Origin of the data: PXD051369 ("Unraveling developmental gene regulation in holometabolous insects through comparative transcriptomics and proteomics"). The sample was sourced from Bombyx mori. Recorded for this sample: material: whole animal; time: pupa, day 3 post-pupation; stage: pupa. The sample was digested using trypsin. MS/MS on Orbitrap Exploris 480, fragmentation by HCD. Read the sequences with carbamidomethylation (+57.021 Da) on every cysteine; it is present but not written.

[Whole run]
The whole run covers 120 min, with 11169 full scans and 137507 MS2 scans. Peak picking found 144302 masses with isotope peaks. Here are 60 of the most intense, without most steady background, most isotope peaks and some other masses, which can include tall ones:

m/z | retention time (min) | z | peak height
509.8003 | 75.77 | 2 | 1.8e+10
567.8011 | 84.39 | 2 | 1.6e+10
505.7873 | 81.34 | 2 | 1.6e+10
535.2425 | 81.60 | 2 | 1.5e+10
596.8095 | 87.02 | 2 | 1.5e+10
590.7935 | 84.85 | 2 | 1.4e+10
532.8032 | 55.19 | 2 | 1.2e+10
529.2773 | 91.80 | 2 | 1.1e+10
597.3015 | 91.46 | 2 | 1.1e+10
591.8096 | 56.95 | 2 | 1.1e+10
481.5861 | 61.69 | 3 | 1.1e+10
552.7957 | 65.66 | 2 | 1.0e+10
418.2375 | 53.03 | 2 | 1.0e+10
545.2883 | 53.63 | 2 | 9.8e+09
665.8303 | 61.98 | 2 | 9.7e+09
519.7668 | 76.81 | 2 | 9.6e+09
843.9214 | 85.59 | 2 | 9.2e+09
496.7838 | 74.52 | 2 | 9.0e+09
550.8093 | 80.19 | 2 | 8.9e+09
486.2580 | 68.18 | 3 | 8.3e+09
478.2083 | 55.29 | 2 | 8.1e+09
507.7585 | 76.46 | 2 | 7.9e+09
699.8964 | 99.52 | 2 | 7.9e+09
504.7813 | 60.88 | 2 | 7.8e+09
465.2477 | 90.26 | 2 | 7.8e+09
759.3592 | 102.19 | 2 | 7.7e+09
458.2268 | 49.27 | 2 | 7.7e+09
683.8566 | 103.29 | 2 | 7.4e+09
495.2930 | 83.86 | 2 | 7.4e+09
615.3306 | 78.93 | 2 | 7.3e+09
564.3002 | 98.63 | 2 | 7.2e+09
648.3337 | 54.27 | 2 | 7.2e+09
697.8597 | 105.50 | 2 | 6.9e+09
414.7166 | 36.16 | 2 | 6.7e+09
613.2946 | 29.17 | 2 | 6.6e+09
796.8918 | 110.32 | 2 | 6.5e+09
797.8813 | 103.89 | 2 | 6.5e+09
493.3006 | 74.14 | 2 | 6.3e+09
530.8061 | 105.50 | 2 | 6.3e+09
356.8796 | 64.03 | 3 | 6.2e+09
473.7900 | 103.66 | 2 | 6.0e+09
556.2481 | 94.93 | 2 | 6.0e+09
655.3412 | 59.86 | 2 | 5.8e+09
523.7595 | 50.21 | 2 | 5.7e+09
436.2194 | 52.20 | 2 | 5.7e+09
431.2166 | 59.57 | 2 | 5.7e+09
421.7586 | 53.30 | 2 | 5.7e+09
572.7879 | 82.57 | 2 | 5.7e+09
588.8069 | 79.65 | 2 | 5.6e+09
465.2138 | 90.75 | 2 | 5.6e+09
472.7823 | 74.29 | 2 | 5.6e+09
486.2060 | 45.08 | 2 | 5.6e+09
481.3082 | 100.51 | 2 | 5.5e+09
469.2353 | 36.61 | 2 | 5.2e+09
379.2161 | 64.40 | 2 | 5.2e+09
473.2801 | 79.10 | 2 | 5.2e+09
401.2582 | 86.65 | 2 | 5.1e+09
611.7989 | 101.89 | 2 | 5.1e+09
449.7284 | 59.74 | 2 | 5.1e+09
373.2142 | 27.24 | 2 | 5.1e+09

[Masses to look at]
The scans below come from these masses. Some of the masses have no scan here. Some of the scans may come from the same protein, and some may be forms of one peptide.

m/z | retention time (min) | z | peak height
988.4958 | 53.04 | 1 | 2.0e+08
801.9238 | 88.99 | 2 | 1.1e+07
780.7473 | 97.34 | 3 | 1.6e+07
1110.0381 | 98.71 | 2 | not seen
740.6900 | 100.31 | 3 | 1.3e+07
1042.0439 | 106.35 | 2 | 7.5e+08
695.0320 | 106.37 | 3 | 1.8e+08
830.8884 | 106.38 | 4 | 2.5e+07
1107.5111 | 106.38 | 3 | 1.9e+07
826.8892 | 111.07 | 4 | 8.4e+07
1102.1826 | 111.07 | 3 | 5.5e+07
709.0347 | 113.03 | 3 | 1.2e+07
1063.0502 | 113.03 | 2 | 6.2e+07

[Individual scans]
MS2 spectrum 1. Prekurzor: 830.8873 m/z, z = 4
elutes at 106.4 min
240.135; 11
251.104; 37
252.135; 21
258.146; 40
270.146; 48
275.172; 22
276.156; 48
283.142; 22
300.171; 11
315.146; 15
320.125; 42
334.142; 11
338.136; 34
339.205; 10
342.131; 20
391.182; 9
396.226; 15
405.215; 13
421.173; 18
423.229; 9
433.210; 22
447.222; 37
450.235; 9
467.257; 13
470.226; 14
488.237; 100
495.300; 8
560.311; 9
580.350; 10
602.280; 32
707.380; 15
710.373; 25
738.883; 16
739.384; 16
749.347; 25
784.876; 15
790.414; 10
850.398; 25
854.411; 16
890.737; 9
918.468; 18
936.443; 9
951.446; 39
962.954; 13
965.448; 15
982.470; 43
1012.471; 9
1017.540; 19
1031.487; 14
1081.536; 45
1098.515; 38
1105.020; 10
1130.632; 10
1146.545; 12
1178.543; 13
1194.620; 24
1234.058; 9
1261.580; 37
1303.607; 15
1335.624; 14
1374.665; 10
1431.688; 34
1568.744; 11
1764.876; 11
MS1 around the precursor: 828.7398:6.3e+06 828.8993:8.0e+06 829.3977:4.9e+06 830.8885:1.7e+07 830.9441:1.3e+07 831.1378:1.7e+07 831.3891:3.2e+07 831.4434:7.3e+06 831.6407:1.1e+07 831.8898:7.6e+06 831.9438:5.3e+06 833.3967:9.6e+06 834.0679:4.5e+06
Assignment: VTSYSIWQM[Oxidation]FHCPVHGLYFTTFNPDEK
Confidence in the match: 99%
Protein: Ommochrome-binding protein-like (A0A8R2QZG2)
Peak labels:
mz,ion
251.104,internal SY
258.146,y2-18
270.146,b3-18
276.156,y2
300.171,internal IW
315.146,internal WQ
320.125,internal SYS-18
338.136,internal SYS
342.131,internal PDE
391.182,y3
433.210,b4-18
470.226,y4-18
488.237,y4
602.280,y5
749.347,y6
784.876,y13^2
850.398,y7
890.737,y21^3
951.446,y8
962.954,y16^2
1031.487,y17^2
1098.515,y9
1105.020,y18^2
1178.543,y19^2
1234.058,y20-17^2
1261.580,y10
1374.665,y11
1431.688,y12
1568.744,y13
1764.876,y15
Probably mixed in: LAGPQLVQM[Oxidation]FIGDGAK (2+), giving y3 275.172, b4 339.205, y5 447.222, y6 560.311, b6 580.350, y7 707.380, y8 854.411, y9 982.470, y10 1081.536, y11 1194.620

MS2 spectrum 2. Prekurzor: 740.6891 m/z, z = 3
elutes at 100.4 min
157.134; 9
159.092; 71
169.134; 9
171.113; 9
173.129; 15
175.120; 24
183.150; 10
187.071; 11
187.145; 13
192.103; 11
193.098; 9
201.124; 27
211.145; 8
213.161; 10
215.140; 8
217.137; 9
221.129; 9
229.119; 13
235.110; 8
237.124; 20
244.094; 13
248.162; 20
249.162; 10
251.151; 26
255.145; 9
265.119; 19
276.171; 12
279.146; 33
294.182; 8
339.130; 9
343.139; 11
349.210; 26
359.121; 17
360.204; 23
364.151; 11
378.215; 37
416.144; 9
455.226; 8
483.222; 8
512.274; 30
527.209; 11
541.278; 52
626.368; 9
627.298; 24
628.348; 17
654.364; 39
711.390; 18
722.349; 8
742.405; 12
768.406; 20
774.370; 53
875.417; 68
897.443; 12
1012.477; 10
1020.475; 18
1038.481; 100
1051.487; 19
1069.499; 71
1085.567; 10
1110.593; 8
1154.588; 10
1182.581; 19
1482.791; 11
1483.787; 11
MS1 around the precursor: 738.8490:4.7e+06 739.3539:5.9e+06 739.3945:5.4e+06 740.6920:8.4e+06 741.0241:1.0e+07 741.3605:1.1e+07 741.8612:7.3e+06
Assignment: no peptide assigned

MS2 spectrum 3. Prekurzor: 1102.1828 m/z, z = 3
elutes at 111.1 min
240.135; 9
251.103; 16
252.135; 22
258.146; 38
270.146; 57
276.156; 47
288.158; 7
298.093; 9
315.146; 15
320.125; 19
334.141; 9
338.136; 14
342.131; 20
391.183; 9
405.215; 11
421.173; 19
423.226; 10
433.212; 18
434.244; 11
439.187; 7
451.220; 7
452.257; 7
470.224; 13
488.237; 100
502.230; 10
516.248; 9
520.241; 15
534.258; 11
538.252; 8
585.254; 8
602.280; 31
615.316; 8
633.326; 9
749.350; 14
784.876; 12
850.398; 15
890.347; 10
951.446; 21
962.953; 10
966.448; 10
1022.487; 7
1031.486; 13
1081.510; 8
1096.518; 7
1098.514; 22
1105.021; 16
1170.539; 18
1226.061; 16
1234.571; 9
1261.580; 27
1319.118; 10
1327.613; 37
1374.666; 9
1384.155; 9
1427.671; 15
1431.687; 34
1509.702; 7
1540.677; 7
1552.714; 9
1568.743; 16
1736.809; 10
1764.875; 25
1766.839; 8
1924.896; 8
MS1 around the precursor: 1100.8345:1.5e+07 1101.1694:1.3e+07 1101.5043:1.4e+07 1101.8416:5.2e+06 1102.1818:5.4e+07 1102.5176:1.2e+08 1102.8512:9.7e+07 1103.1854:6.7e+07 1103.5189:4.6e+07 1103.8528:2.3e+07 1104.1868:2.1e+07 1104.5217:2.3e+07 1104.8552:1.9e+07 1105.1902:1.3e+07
Relative to scan 1, this peptide measures about 15.99 Da lighter. Shared peaks include scan 1's y11, y12, y13, y13^2, y15, y16^2, y17^2 and y18^2. Moved by the same mass, divided by the ion's charge: that scan's y19^2 to 1170.539.
Assignment: VTSYSIWQMFHCPVHGLYFTTFNPDEK
Confidence in the match: 99%
Protein: Ommochrome-binding protein-like (A0A8R2QZG2)
Peak labels:
mz,ion
251.103,internal SY
258.146,y2-18
270.146,b3-18
276.156,y2
288.158,b3
315.146,internal WQ
320.125,internal SYS-18
338.136,internal SYS
342.131,internal PDE
391.183,y3
423.226,a4
433.212,b4-18
439.187,internal TSYS
451.220,b4
470.224,y4-18
488.237,y4
520.241,b5-18
538.252,b5
585.254,y5-17
602.280,y5
633.326,b6-18
749.350,y6
784.876,y13^2
850.398,y7
951.446,y8
962.953,y16^2
1022.487,b17^2
1031.486,y17^2
1096.518,b9
1098.514,y9
1105.021,y18^2
1170.539,y19^2
1226.061,y20-17^2
1234.571,y20^2
1261.580,y10
1327.613,y21^2
1374.666,y11
1384.155,y22^2
1427.671,y23^2
1431.687,y12
1540.677,b12
1552.714,y25^2
1568.743,y13
1736.809,b14
1764.875,y15
1924.896,y16

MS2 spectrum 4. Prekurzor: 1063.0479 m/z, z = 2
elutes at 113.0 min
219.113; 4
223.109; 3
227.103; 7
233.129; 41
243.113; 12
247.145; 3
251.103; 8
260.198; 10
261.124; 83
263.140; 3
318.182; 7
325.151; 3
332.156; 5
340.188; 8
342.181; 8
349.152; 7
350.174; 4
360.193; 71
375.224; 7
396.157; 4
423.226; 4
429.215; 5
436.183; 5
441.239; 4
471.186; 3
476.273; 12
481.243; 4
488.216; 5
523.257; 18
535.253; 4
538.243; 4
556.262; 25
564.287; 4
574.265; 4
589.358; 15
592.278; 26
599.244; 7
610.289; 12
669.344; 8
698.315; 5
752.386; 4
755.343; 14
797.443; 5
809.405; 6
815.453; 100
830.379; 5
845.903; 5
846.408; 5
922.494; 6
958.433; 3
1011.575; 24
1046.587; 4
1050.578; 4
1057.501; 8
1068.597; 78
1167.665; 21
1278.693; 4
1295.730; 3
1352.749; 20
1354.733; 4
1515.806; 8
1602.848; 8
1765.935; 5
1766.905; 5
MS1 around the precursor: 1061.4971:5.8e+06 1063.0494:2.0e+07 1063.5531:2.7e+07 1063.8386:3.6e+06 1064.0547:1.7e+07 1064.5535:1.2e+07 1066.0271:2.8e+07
Assignment: [Acetyl]-AFVYSYGQVGPVPELTDIK
Confidence in the match: 90%
Protein: Ommochrome-binding protein-like (A0A8R2QZG2)
Peak labels:
mz,ion
223.109,internal YS-28
227.103,internal PE
233.129,a2
243.113,b2-18
247.145,internal FV
251.103,internal YS
260.198,y2
261.124,b2
263.140,internal VY
340.188,internal PEL
342.181,b3-18
349.152,internal YGQ
350.174,internal VYS
360.193,b3
375.224,y3
423.226,internal PVPE
436.183,internal SYGQ
441.239,internal PELT
471.186,internal YSYG
476.273,y4
523.257,b4
556.262,internal PELTD
589.358,y5
592.278,b5-18
610.289,b5
669.344,internal PELTDI
755.343,b6-18
797.443,y7-18
815.453,y7
830.379,b7
958.433,b8
1011.575,y9
1050.578,y10-18
1057.501,b9
1068.597,y10
1167.665,y11
1278.693,y12-17
1295.730,y12
1352.749,y13
1515.806,y14
1602.848,y15

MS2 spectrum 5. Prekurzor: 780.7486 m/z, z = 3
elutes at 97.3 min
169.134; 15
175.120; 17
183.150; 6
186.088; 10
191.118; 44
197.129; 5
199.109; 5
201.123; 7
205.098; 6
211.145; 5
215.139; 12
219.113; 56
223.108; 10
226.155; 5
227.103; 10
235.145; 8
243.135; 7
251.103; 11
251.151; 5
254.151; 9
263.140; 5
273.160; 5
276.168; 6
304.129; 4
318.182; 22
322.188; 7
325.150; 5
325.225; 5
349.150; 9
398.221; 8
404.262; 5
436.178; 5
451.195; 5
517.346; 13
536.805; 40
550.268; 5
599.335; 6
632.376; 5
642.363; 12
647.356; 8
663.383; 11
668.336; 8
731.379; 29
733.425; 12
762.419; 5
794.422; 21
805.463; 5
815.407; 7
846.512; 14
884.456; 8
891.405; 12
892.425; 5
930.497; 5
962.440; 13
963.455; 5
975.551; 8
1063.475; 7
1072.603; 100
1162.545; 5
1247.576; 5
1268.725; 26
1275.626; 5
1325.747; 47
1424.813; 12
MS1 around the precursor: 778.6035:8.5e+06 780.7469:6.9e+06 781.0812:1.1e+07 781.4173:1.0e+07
Assignment: AFVYSYGQVGPVPELTDIKTR
Confidence in the match: 99%
Protein: Ommochrome-binding protein-like (A0A8R2QZG2)
Peak labels:
mz,ion
169.134,internal PV-28
175.120,y1
186.088,internal GQ
191.118,a2
197.129,internal PV
199.109,internal PE-28
215.139,internal LT
219.113,b2
223.108,internal YS-28
227.103,internal PE
235.145,internal VY-28
243.135,internal EL
251.103,internal YS
254.151,internal VGP
263.140,internal VY
276.168,y2
318.182,b3
349.150,internal YGQ
404.262,y3
517.346,y4
536.805,y9^2
550.268,b5-18
632.376,y5
663.383,y12^2
733.425,y6
846.512,y7
930.497,y17^2
975.551,y8
1072.603,y9
1268.725,y11
1325.747,y12
1424.813,y13

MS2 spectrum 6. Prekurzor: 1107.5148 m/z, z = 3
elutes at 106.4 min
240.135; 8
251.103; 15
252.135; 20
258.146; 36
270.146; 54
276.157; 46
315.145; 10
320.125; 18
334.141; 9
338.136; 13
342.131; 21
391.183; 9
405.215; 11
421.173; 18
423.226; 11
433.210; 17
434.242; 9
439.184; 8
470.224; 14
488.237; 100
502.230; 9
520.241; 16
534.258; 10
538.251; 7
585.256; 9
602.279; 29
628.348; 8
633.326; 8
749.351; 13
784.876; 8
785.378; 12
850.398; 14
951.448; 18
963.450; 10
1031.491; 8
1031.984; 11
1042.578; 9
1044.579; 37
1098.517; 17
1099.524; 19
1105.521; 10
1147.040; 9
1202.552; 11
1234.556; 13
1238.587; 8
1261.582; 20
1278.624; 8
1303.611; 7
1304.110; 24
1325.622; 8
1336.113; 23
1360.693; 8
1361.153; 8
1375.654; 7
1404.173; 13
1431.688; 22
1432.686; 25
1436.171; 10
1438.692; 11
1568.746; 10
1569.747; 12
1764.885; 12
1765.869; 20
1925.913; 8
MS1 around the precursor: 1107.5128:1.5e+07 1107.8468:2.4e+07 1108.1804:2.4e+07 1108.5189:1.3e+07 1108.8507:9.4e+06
The same neutral mass as scan 1, at another charge and at about the same time. Recurring here: scan 1's y8, y9, y10, y12, y13, y13^2, y15 and y17^2.
Assignment: VTSYSIWQM[Oxidation]FHCPVHGLYFTTFNPDEK
Confidence in the match: 99%
Protein: Ommochrome-binding protein-like (A0A8R2QZG2)
Peak labels:
mz,ion
251.103,internal SY
258.146,y2-18
270.146,b3-18
276.157,y2
315.145,internal WQ
320.125,internal SYS-18
338.136,internal SYS
342.131,internal PDE
391.183,y3
433.210,b4-18
439.184,internal TSYS
470.224,y4-18
488.237,y4
520.241,b5-18
538.251,b5
585.256,y5-17
602.279,y5
633.326,b6-18
749.351,y6
784.876,y13^2
785.378,y13^2 iso1
850.398,y7
951.448,y8
1031.491,y17^2
1031.984,y17^2 iso1
1098.517,y9
1099.524,y9 iso1
1261.582,y10
1431.688,y12
1432.686,y12 iso1
1568.746,y13
1569.747,y13 iso1
1764.885,y15

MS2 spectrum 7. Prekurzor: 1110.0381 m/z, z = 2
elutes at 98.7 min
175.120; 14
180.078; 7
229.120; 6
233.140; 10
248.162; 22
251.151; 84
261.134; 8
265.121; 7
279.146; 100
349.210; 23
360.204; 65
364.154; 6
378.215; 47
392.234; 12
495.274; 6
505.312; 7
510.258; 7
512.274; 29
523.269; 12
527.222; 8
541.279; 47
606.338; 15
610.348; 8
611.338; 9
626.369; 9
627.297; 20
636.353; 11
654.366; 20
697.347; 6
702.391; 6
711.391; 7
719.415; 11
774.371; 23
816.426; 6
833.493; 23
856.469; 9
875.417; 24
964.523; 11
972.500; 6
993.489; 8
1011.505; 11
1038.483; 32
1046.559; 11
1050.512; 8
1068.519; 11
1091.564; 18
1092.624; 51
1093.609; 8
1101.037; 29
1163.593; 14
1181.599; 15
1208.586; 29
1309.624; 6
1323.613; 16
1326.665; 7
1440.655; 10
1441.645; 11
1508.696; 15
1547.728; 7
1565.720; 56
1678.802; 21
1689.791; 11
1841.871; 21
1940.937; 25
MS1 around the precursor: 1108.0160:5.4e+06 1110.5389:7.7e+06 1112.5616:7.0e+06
Assignment: [Acetyl]-HVVYLGGQDGIYTFDYTTK
Confidence in the match: 90%
Protein: Ommochrome-binding protein-like (A0A8R2QZG2)
Peak labels:
mz,ion
180.078,b1
248.162,y2
251.151,a2
261.134,b2-18
265.121,internal YT
279.146,b2
349.210,y3
360.204,b3-18
364.154,internal TFD
378.215,b3
512.274,y4
523.269,b4-18
541.279,b4
626.369,a5
627.297,y5
636.353,b5-18
654.366,b5
711.391,b6
774.371,y6
875.417,y7
993.489,b9-18
1011.505,b9
1038.483,y8
1050.512,b10-18
1068.519,b10
1101.037,precursor-18^2
1163.593,b11-18
1181.599,b11
1208.586,y10
1323.613,y11
1326.665,b12-18
1508.696,y13
1565.720,y14
1678.802,y15
1689.791,b15-18
1841.871,y16
1940.937,y17

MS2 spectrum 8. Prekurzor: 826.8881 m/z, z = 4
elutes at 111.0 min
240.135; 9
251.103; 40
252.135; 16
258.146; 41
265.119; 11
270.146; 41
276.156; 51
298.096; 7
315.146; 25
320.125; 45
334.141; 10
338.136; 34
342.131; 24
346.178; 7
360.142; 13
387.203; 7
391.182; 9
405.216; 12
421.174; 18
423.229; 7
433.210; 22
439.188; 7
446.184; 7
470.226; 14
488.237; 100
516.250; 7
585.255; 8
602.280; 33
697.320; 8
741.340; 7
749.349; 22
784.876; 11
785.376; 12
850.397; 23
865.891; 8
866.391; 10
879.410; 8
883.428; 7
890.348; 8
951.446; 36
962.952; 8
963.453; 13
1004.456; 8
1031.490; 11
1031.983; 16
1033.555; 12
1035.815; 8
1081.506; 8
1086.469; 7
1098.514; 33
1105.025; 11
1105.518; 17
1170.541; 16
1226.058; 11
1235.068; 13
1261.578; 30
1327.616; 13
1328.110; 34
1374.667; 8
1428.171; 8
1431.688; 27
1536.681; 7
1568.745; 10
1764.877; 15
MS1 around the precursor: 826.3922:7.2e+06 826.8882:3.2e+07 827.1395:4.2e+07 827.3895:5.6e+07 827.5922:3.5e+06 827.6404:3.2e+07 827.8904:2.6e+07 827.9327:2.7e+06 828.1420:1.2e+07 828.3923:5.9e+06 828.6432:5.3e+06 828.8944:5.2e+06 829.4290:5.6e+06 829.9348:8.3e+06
Same neutral mass as scan 3, in a different charge state and at about the same time. Recurring here: that scan's y13, y13^2, y15, y16^2, y17^2, y18^2, y19^2 and y21^2.
Assignment: VTSYSIWQMFHCPVHGLYFTTFNPDEK
Confidence in the match: 99%
Protein: Ommochrome-binding protein-like (A0A8R2QZG2)
Peak labels:
mz,ion
251.103,internal SY
258.146,y2-18
270.146,b3-18
276.156,y2
298.096,internal HC
315.146,internal WQ
320.125,internal SYS-18
338.136,internal SYS
342.131,internal PDE
387.203,internal SIW
391.182,y3
433.210,b4-18
439.188,internal TSYS
446.184,internal WQM
470.226,y4-18
488.237,y4
585.255,y5-17
602.280,y5
749.349,y6
784.876,y13^2
785.376,b19^3
850.397,y7
951.446,y8
962.952,y16^2
963.453,y16^2 iso1
1031.490,y17^2
1031.983,y17^2 iso1
1098.514,y9
1105.025,y18^2
1105.518,y18^2 iso1
1170.541,y19^2
1226.058,y20-17^2
1261.578,y10
1327.616,y21^2
1328.110,y21^2 iso1
1374.667,y11
1431.688,y12
1568.745,y13
1764.877,y15

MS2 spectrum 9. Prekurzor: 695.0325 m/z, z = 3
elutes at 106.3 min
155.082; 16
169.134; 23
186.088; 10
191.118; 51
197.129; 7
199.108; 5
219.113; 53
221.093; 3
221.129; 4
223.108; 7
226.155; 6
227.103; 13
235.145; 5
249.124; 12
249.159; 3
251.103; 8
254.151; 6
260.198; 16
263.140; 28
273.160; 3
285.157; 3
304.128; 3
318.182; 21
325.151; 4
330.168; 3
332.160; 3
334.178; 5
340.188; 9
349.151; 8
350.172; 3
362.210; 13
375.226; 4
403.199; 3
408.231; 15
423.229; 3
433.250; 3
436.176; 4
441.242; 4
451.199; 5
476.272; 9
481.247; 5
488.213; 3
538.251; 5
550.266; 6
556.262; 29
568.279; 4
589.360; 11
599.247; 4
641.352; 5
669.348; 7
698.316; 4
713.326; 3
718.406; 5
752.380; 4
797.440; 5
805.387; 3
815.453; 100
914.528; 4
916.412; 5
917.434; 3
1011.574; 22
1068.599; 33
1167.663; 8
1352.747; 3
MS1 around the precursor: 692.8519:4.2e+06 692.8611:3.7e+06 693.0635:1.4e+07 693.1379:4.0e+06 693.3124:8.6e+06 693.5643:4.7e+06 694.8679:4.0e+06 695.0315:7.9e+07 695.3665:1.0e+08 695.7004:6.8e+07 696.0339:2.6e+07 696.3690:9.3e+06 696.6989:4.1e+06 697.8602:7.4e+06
Relative to scan 4, this peptide measures about 42.01 Da lighter. The peaks in common include that scan's y3, y4, y5, y7, y9, y10, y11 and y13. Moved by the same mass: that scan's b2 to 219.113, b3 to 318.182, b4 to 481.247, b5 to 568.279.
Assignment: AFVYSYGQVGPVPELTDIK
Confidence in the match: 99%
Protein: Ommochrome-binding protein-like (A0A8R2QZG2)
Peak labels:
mz,ion
155.082,internal GP
169.134,internal PV-28
186.088,internal GQ
191.118,a2
197.129,internal PV
199.108,internal PE-28
219.113,b2
221.093,internal YG
223.108,internal YS-28
227.103,internal PE
235.145,internal VY-28
251.103,internal YS
254.151,internal VGP
260.198,y2
263.140,internal VY
285.157,internal GQV
318.182,b3
330.168,internal LTD
332.160,internal VYS-18
340.188,internal PEL
349.151,internal YGQ
350.172,internal VYS
375.226,y3
408.231,y7^2
423.229,internal PVPE
476.272,y4
481.247,b4
550.266,b5-18
556.262,internal PELTD
568.279,b5
589.360,y5
669.348,internal PELTDI
713.326,b6-18
718.406,y6
797.440,y7-18
815.453,y7
914.528,y8
1011.574,y9
1068.599,y10
1167.663,y11
1352.747,y13

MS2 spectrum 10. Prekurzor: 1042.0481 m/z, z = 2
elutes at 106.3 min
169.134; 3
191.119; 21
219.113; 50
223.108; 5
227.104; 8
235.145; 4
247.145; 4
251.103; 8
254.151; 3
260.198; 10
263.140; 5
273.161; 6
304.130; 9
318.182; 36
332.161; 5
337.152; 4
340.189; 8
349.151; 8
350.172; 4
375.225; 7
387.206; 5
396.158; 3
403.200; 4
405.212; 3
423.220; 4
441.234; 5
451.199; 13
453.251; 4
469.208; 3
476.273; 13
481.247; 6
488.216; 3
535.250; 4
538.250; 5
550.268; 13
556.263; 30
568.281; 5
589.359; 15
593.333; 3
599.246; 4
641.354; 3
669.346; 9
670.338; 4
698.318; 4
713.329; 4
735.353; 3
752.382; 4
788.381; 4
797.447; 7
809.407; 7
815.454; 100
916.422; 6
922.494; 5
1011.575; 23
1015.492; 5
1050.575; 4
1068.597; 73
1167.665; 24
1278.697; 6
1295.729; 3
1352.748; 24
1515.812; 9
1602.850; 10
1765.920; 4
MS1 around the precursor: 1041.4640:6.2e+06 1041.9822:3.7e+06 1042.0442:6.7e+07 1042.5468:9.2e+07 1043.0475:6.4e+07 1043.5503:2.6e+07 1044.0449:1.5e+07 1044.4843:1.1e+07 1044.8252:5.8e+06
The same neutral mass as scan 9, in a different charge state and at about the same time. Shared peaks include scan 9's y3, y4, y5, y7, y9, y10, y11 and y13.
Assignment: AFVYSYGQVGPVPELTDIK
Confidence in the match: 90%
Protein: Ommochrome-binding protein-like (A0A8R2QZG2)
Peak labels:
mz,ion
191.119,a2
219.113,b2
223.108,internal YS-28
227.104,internal PE
235.145,internal VY-28
247.145,internal FV
251.103,internal YS
254.151,internal VGP
260.198,y2
263.140,internal VY
318.182,b3
332.161,internal VYS-18
340.189,internal PEL
349.151,internal YGQ
350.172,internal VYS
375.225,y3
441.234,internal PELT
453.251,a4
476.273,y4
481.247,b4
550.268,b5-18
556.263,internal PELTD
568.281,b5
589.359,y5
669.346,internal PELTDI
713.329,b6-18
797.447,y7-18
815.454,y7
916.422,b8
1011.575,y9
1015.492,b9
1068.597,y10
1167.665,y11
1278.697,y12-17
1295.729,y12
1352.748,y13
1515.812,y14
1602.850,y15
1765.920,y16

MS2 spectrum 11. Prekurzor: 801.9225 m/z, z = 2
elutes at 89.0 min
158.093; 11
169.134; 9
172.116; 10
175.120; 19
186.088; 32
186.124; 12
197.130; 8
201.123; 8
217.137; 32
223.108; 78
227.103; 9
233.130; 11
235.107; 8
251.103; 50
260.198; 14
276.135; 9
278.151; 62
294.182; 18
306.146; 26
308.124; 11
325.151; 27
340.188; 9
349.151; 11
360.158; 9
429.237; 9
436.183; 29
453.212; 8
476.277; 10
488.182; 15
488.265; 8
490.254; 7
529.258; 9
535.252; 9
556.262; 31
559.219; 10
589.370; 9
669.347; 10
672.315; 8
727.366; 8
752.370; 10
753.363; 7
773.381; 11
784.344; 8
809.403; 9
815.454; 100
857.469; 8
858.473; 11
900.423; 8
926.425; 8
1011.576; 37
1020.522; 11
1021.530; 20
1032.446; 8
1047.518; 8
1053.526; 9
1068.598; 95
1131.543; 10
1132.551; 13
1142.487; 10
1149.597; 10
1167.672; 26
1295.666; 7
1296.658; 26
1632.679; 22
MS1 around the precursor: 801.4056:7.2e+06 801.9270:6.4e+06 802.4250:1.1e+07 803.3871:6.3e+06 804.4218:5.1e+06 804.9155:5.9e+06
Compared with scan 9, the neutral mass is about 480.25 Da lighter. Shared peaks include that scan's y2, y4, y7, y9, y10 and y11.
Assignment: SYGQVGPVPELTDIK
Confidence in the match: 99%
Protein: Ommochrome-binding protein-like (A0A8R2QZG2)
Peak labels:
mz,ion
223.108,a2
251.103,b2
260.198,y2
294.182,internal PVP
308.124,b3
340.188,internal PEL
349.151,internal YGQ
436.183,b4
476.277,y4
535.252,b5
556.262,internal PELTD
669.347,internal PELTDI
815.454,y7
1011.576,y9
1068.598,y10
1167.672,y11

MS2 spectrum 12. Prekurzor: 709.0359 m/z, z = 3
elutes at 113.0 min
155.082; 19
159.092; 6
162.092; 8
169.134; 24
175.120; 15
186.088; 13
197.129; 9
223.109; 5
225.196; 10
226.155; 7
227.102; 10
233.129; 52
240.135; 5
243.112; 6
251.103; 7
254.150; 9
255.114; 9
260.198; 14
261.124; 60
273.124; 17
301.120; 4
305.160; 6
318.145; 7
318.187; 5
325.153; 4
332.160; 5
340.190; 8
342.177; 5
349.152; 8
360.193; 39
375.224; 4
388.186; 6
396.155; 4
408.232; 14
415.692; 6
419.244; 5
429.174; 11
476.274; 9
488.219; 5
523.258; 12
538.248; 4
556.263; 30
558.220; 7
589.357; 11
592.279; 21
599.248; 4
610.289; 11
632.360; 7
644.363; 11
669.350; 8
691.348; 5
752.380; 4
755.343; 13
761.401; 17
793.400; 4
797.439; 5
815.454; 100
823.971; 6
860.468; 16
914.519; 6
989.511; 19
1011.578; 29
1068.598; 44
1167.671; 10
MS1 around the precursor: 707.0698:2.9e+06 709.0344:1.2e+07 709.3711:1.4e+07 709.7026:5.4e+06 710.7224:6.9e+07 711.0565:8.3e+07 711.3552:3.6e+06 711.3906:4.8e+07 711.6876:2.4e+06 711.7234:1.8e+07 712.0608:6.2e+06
The same neutral mass as scan 4, in a different charge state and at about the same time. Recurring here: that scan's y2, y3, y4, y5, y7, y9, y10 and y11.
Assignment: [Acetyl]-AFVYSYGQVGPVPELTDIK
Confidence in the match: 90%
Protein: Ommochrome-binding protein-like (A0A8R2QZG2)
Peak labels:
mz,ion
155.082,internal GP
169.134,internal PV-28
186.088,internal GQ
197.129,internal PV
223.109,internal YS-28
227.102,internal PE
233.129,a2
243.112,b2-18
251.103,internal YS
254.150,internal VGP
260.198,y2
261.124,b2
340.190,internal PEL
342.177,internal GQVG
349.152,internal YGQ
360.193,b3
375.224,y3
408.232,y7^2
476.274,y4
523.258,b4
556.263,internal PELTD
589.357,y5
592.279,b5-18
610.289,b5
669.350,internal PELTDI
755.343,b6-18
797.439,y7-18
815.454,y7
914.519,y8
1011.578,y9
1068.598,y10
1167.671,y11

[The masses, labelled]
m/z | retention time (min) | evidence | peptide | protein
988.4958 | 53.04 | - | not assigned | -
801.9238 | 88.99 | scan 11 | SYGQVGPVPELTDIK | Ommochrome-binding protein-like (A0A8R2QZG2)
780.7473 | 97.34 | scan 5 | AFVYSYGQVGPVPELTDIKTR | Ommochrome-binding protein-like (A0A8R2QZG2)
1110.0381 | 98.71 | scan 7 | [Acetyl]-HVVYLGGQDGIYTFDYTTK | Ommochrome-binding protein-like (A0A8R2QZG2)
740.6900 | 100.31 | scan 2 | not assigned | -
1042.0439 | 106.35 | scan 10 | AFVYSYGQVGPVPELTDIK | Ommochrome-binding protein-like (A0A8R2QZG2)
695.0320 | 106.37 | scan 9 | AFVYSYGQVGPVPELTDIK | Ommochrome-binding protein-like (A0A8R2QZG2)
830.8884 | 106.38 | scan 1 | VTSYSIWQM[Oxidation]FHCPVHGLYFTTFNPDEK | Ommochrome-binding protein-like (A0A8R2QZG2)
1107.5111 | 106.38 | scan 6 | VTSYSIWQM[Oxidation]FHCPVHGLYFTTFNPDEK | Ommochrome-binding protein-like (A0A8R2QZG2)
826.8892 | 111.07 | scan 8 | VTSYSIWQMFHCPVHGLYFTTFNPDEK | Ommochrome-binding protein-like (A0A8R2QZG2)
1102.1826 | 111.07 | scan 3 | VTSYSIWQMFHCPVHGLYFTTFNPDEK | Ommochrome-binding protein-like (A0A8R2QZG2)
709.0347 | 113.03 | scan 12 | [Acetyl]-AFVYSYGQVGPVPELTDIK | Ommochrome-binding protein-like (A0A8R2QZG2)
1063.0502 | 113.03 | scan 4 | [Acetyl]-AFVYSYGQVGPVPELTDIK | Ommochrome-binding protein-like (A0A8R2QZG2)

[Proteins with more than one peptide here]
- Scans 1, 3, 4, 5, 6, 7, 8, 9, 10, 11 and 12: 5 peptides of Ommochrome-binding protein-like (A0A8R2QZG2). These scans cover residues 107-125 and 132-179 of its 283 residues.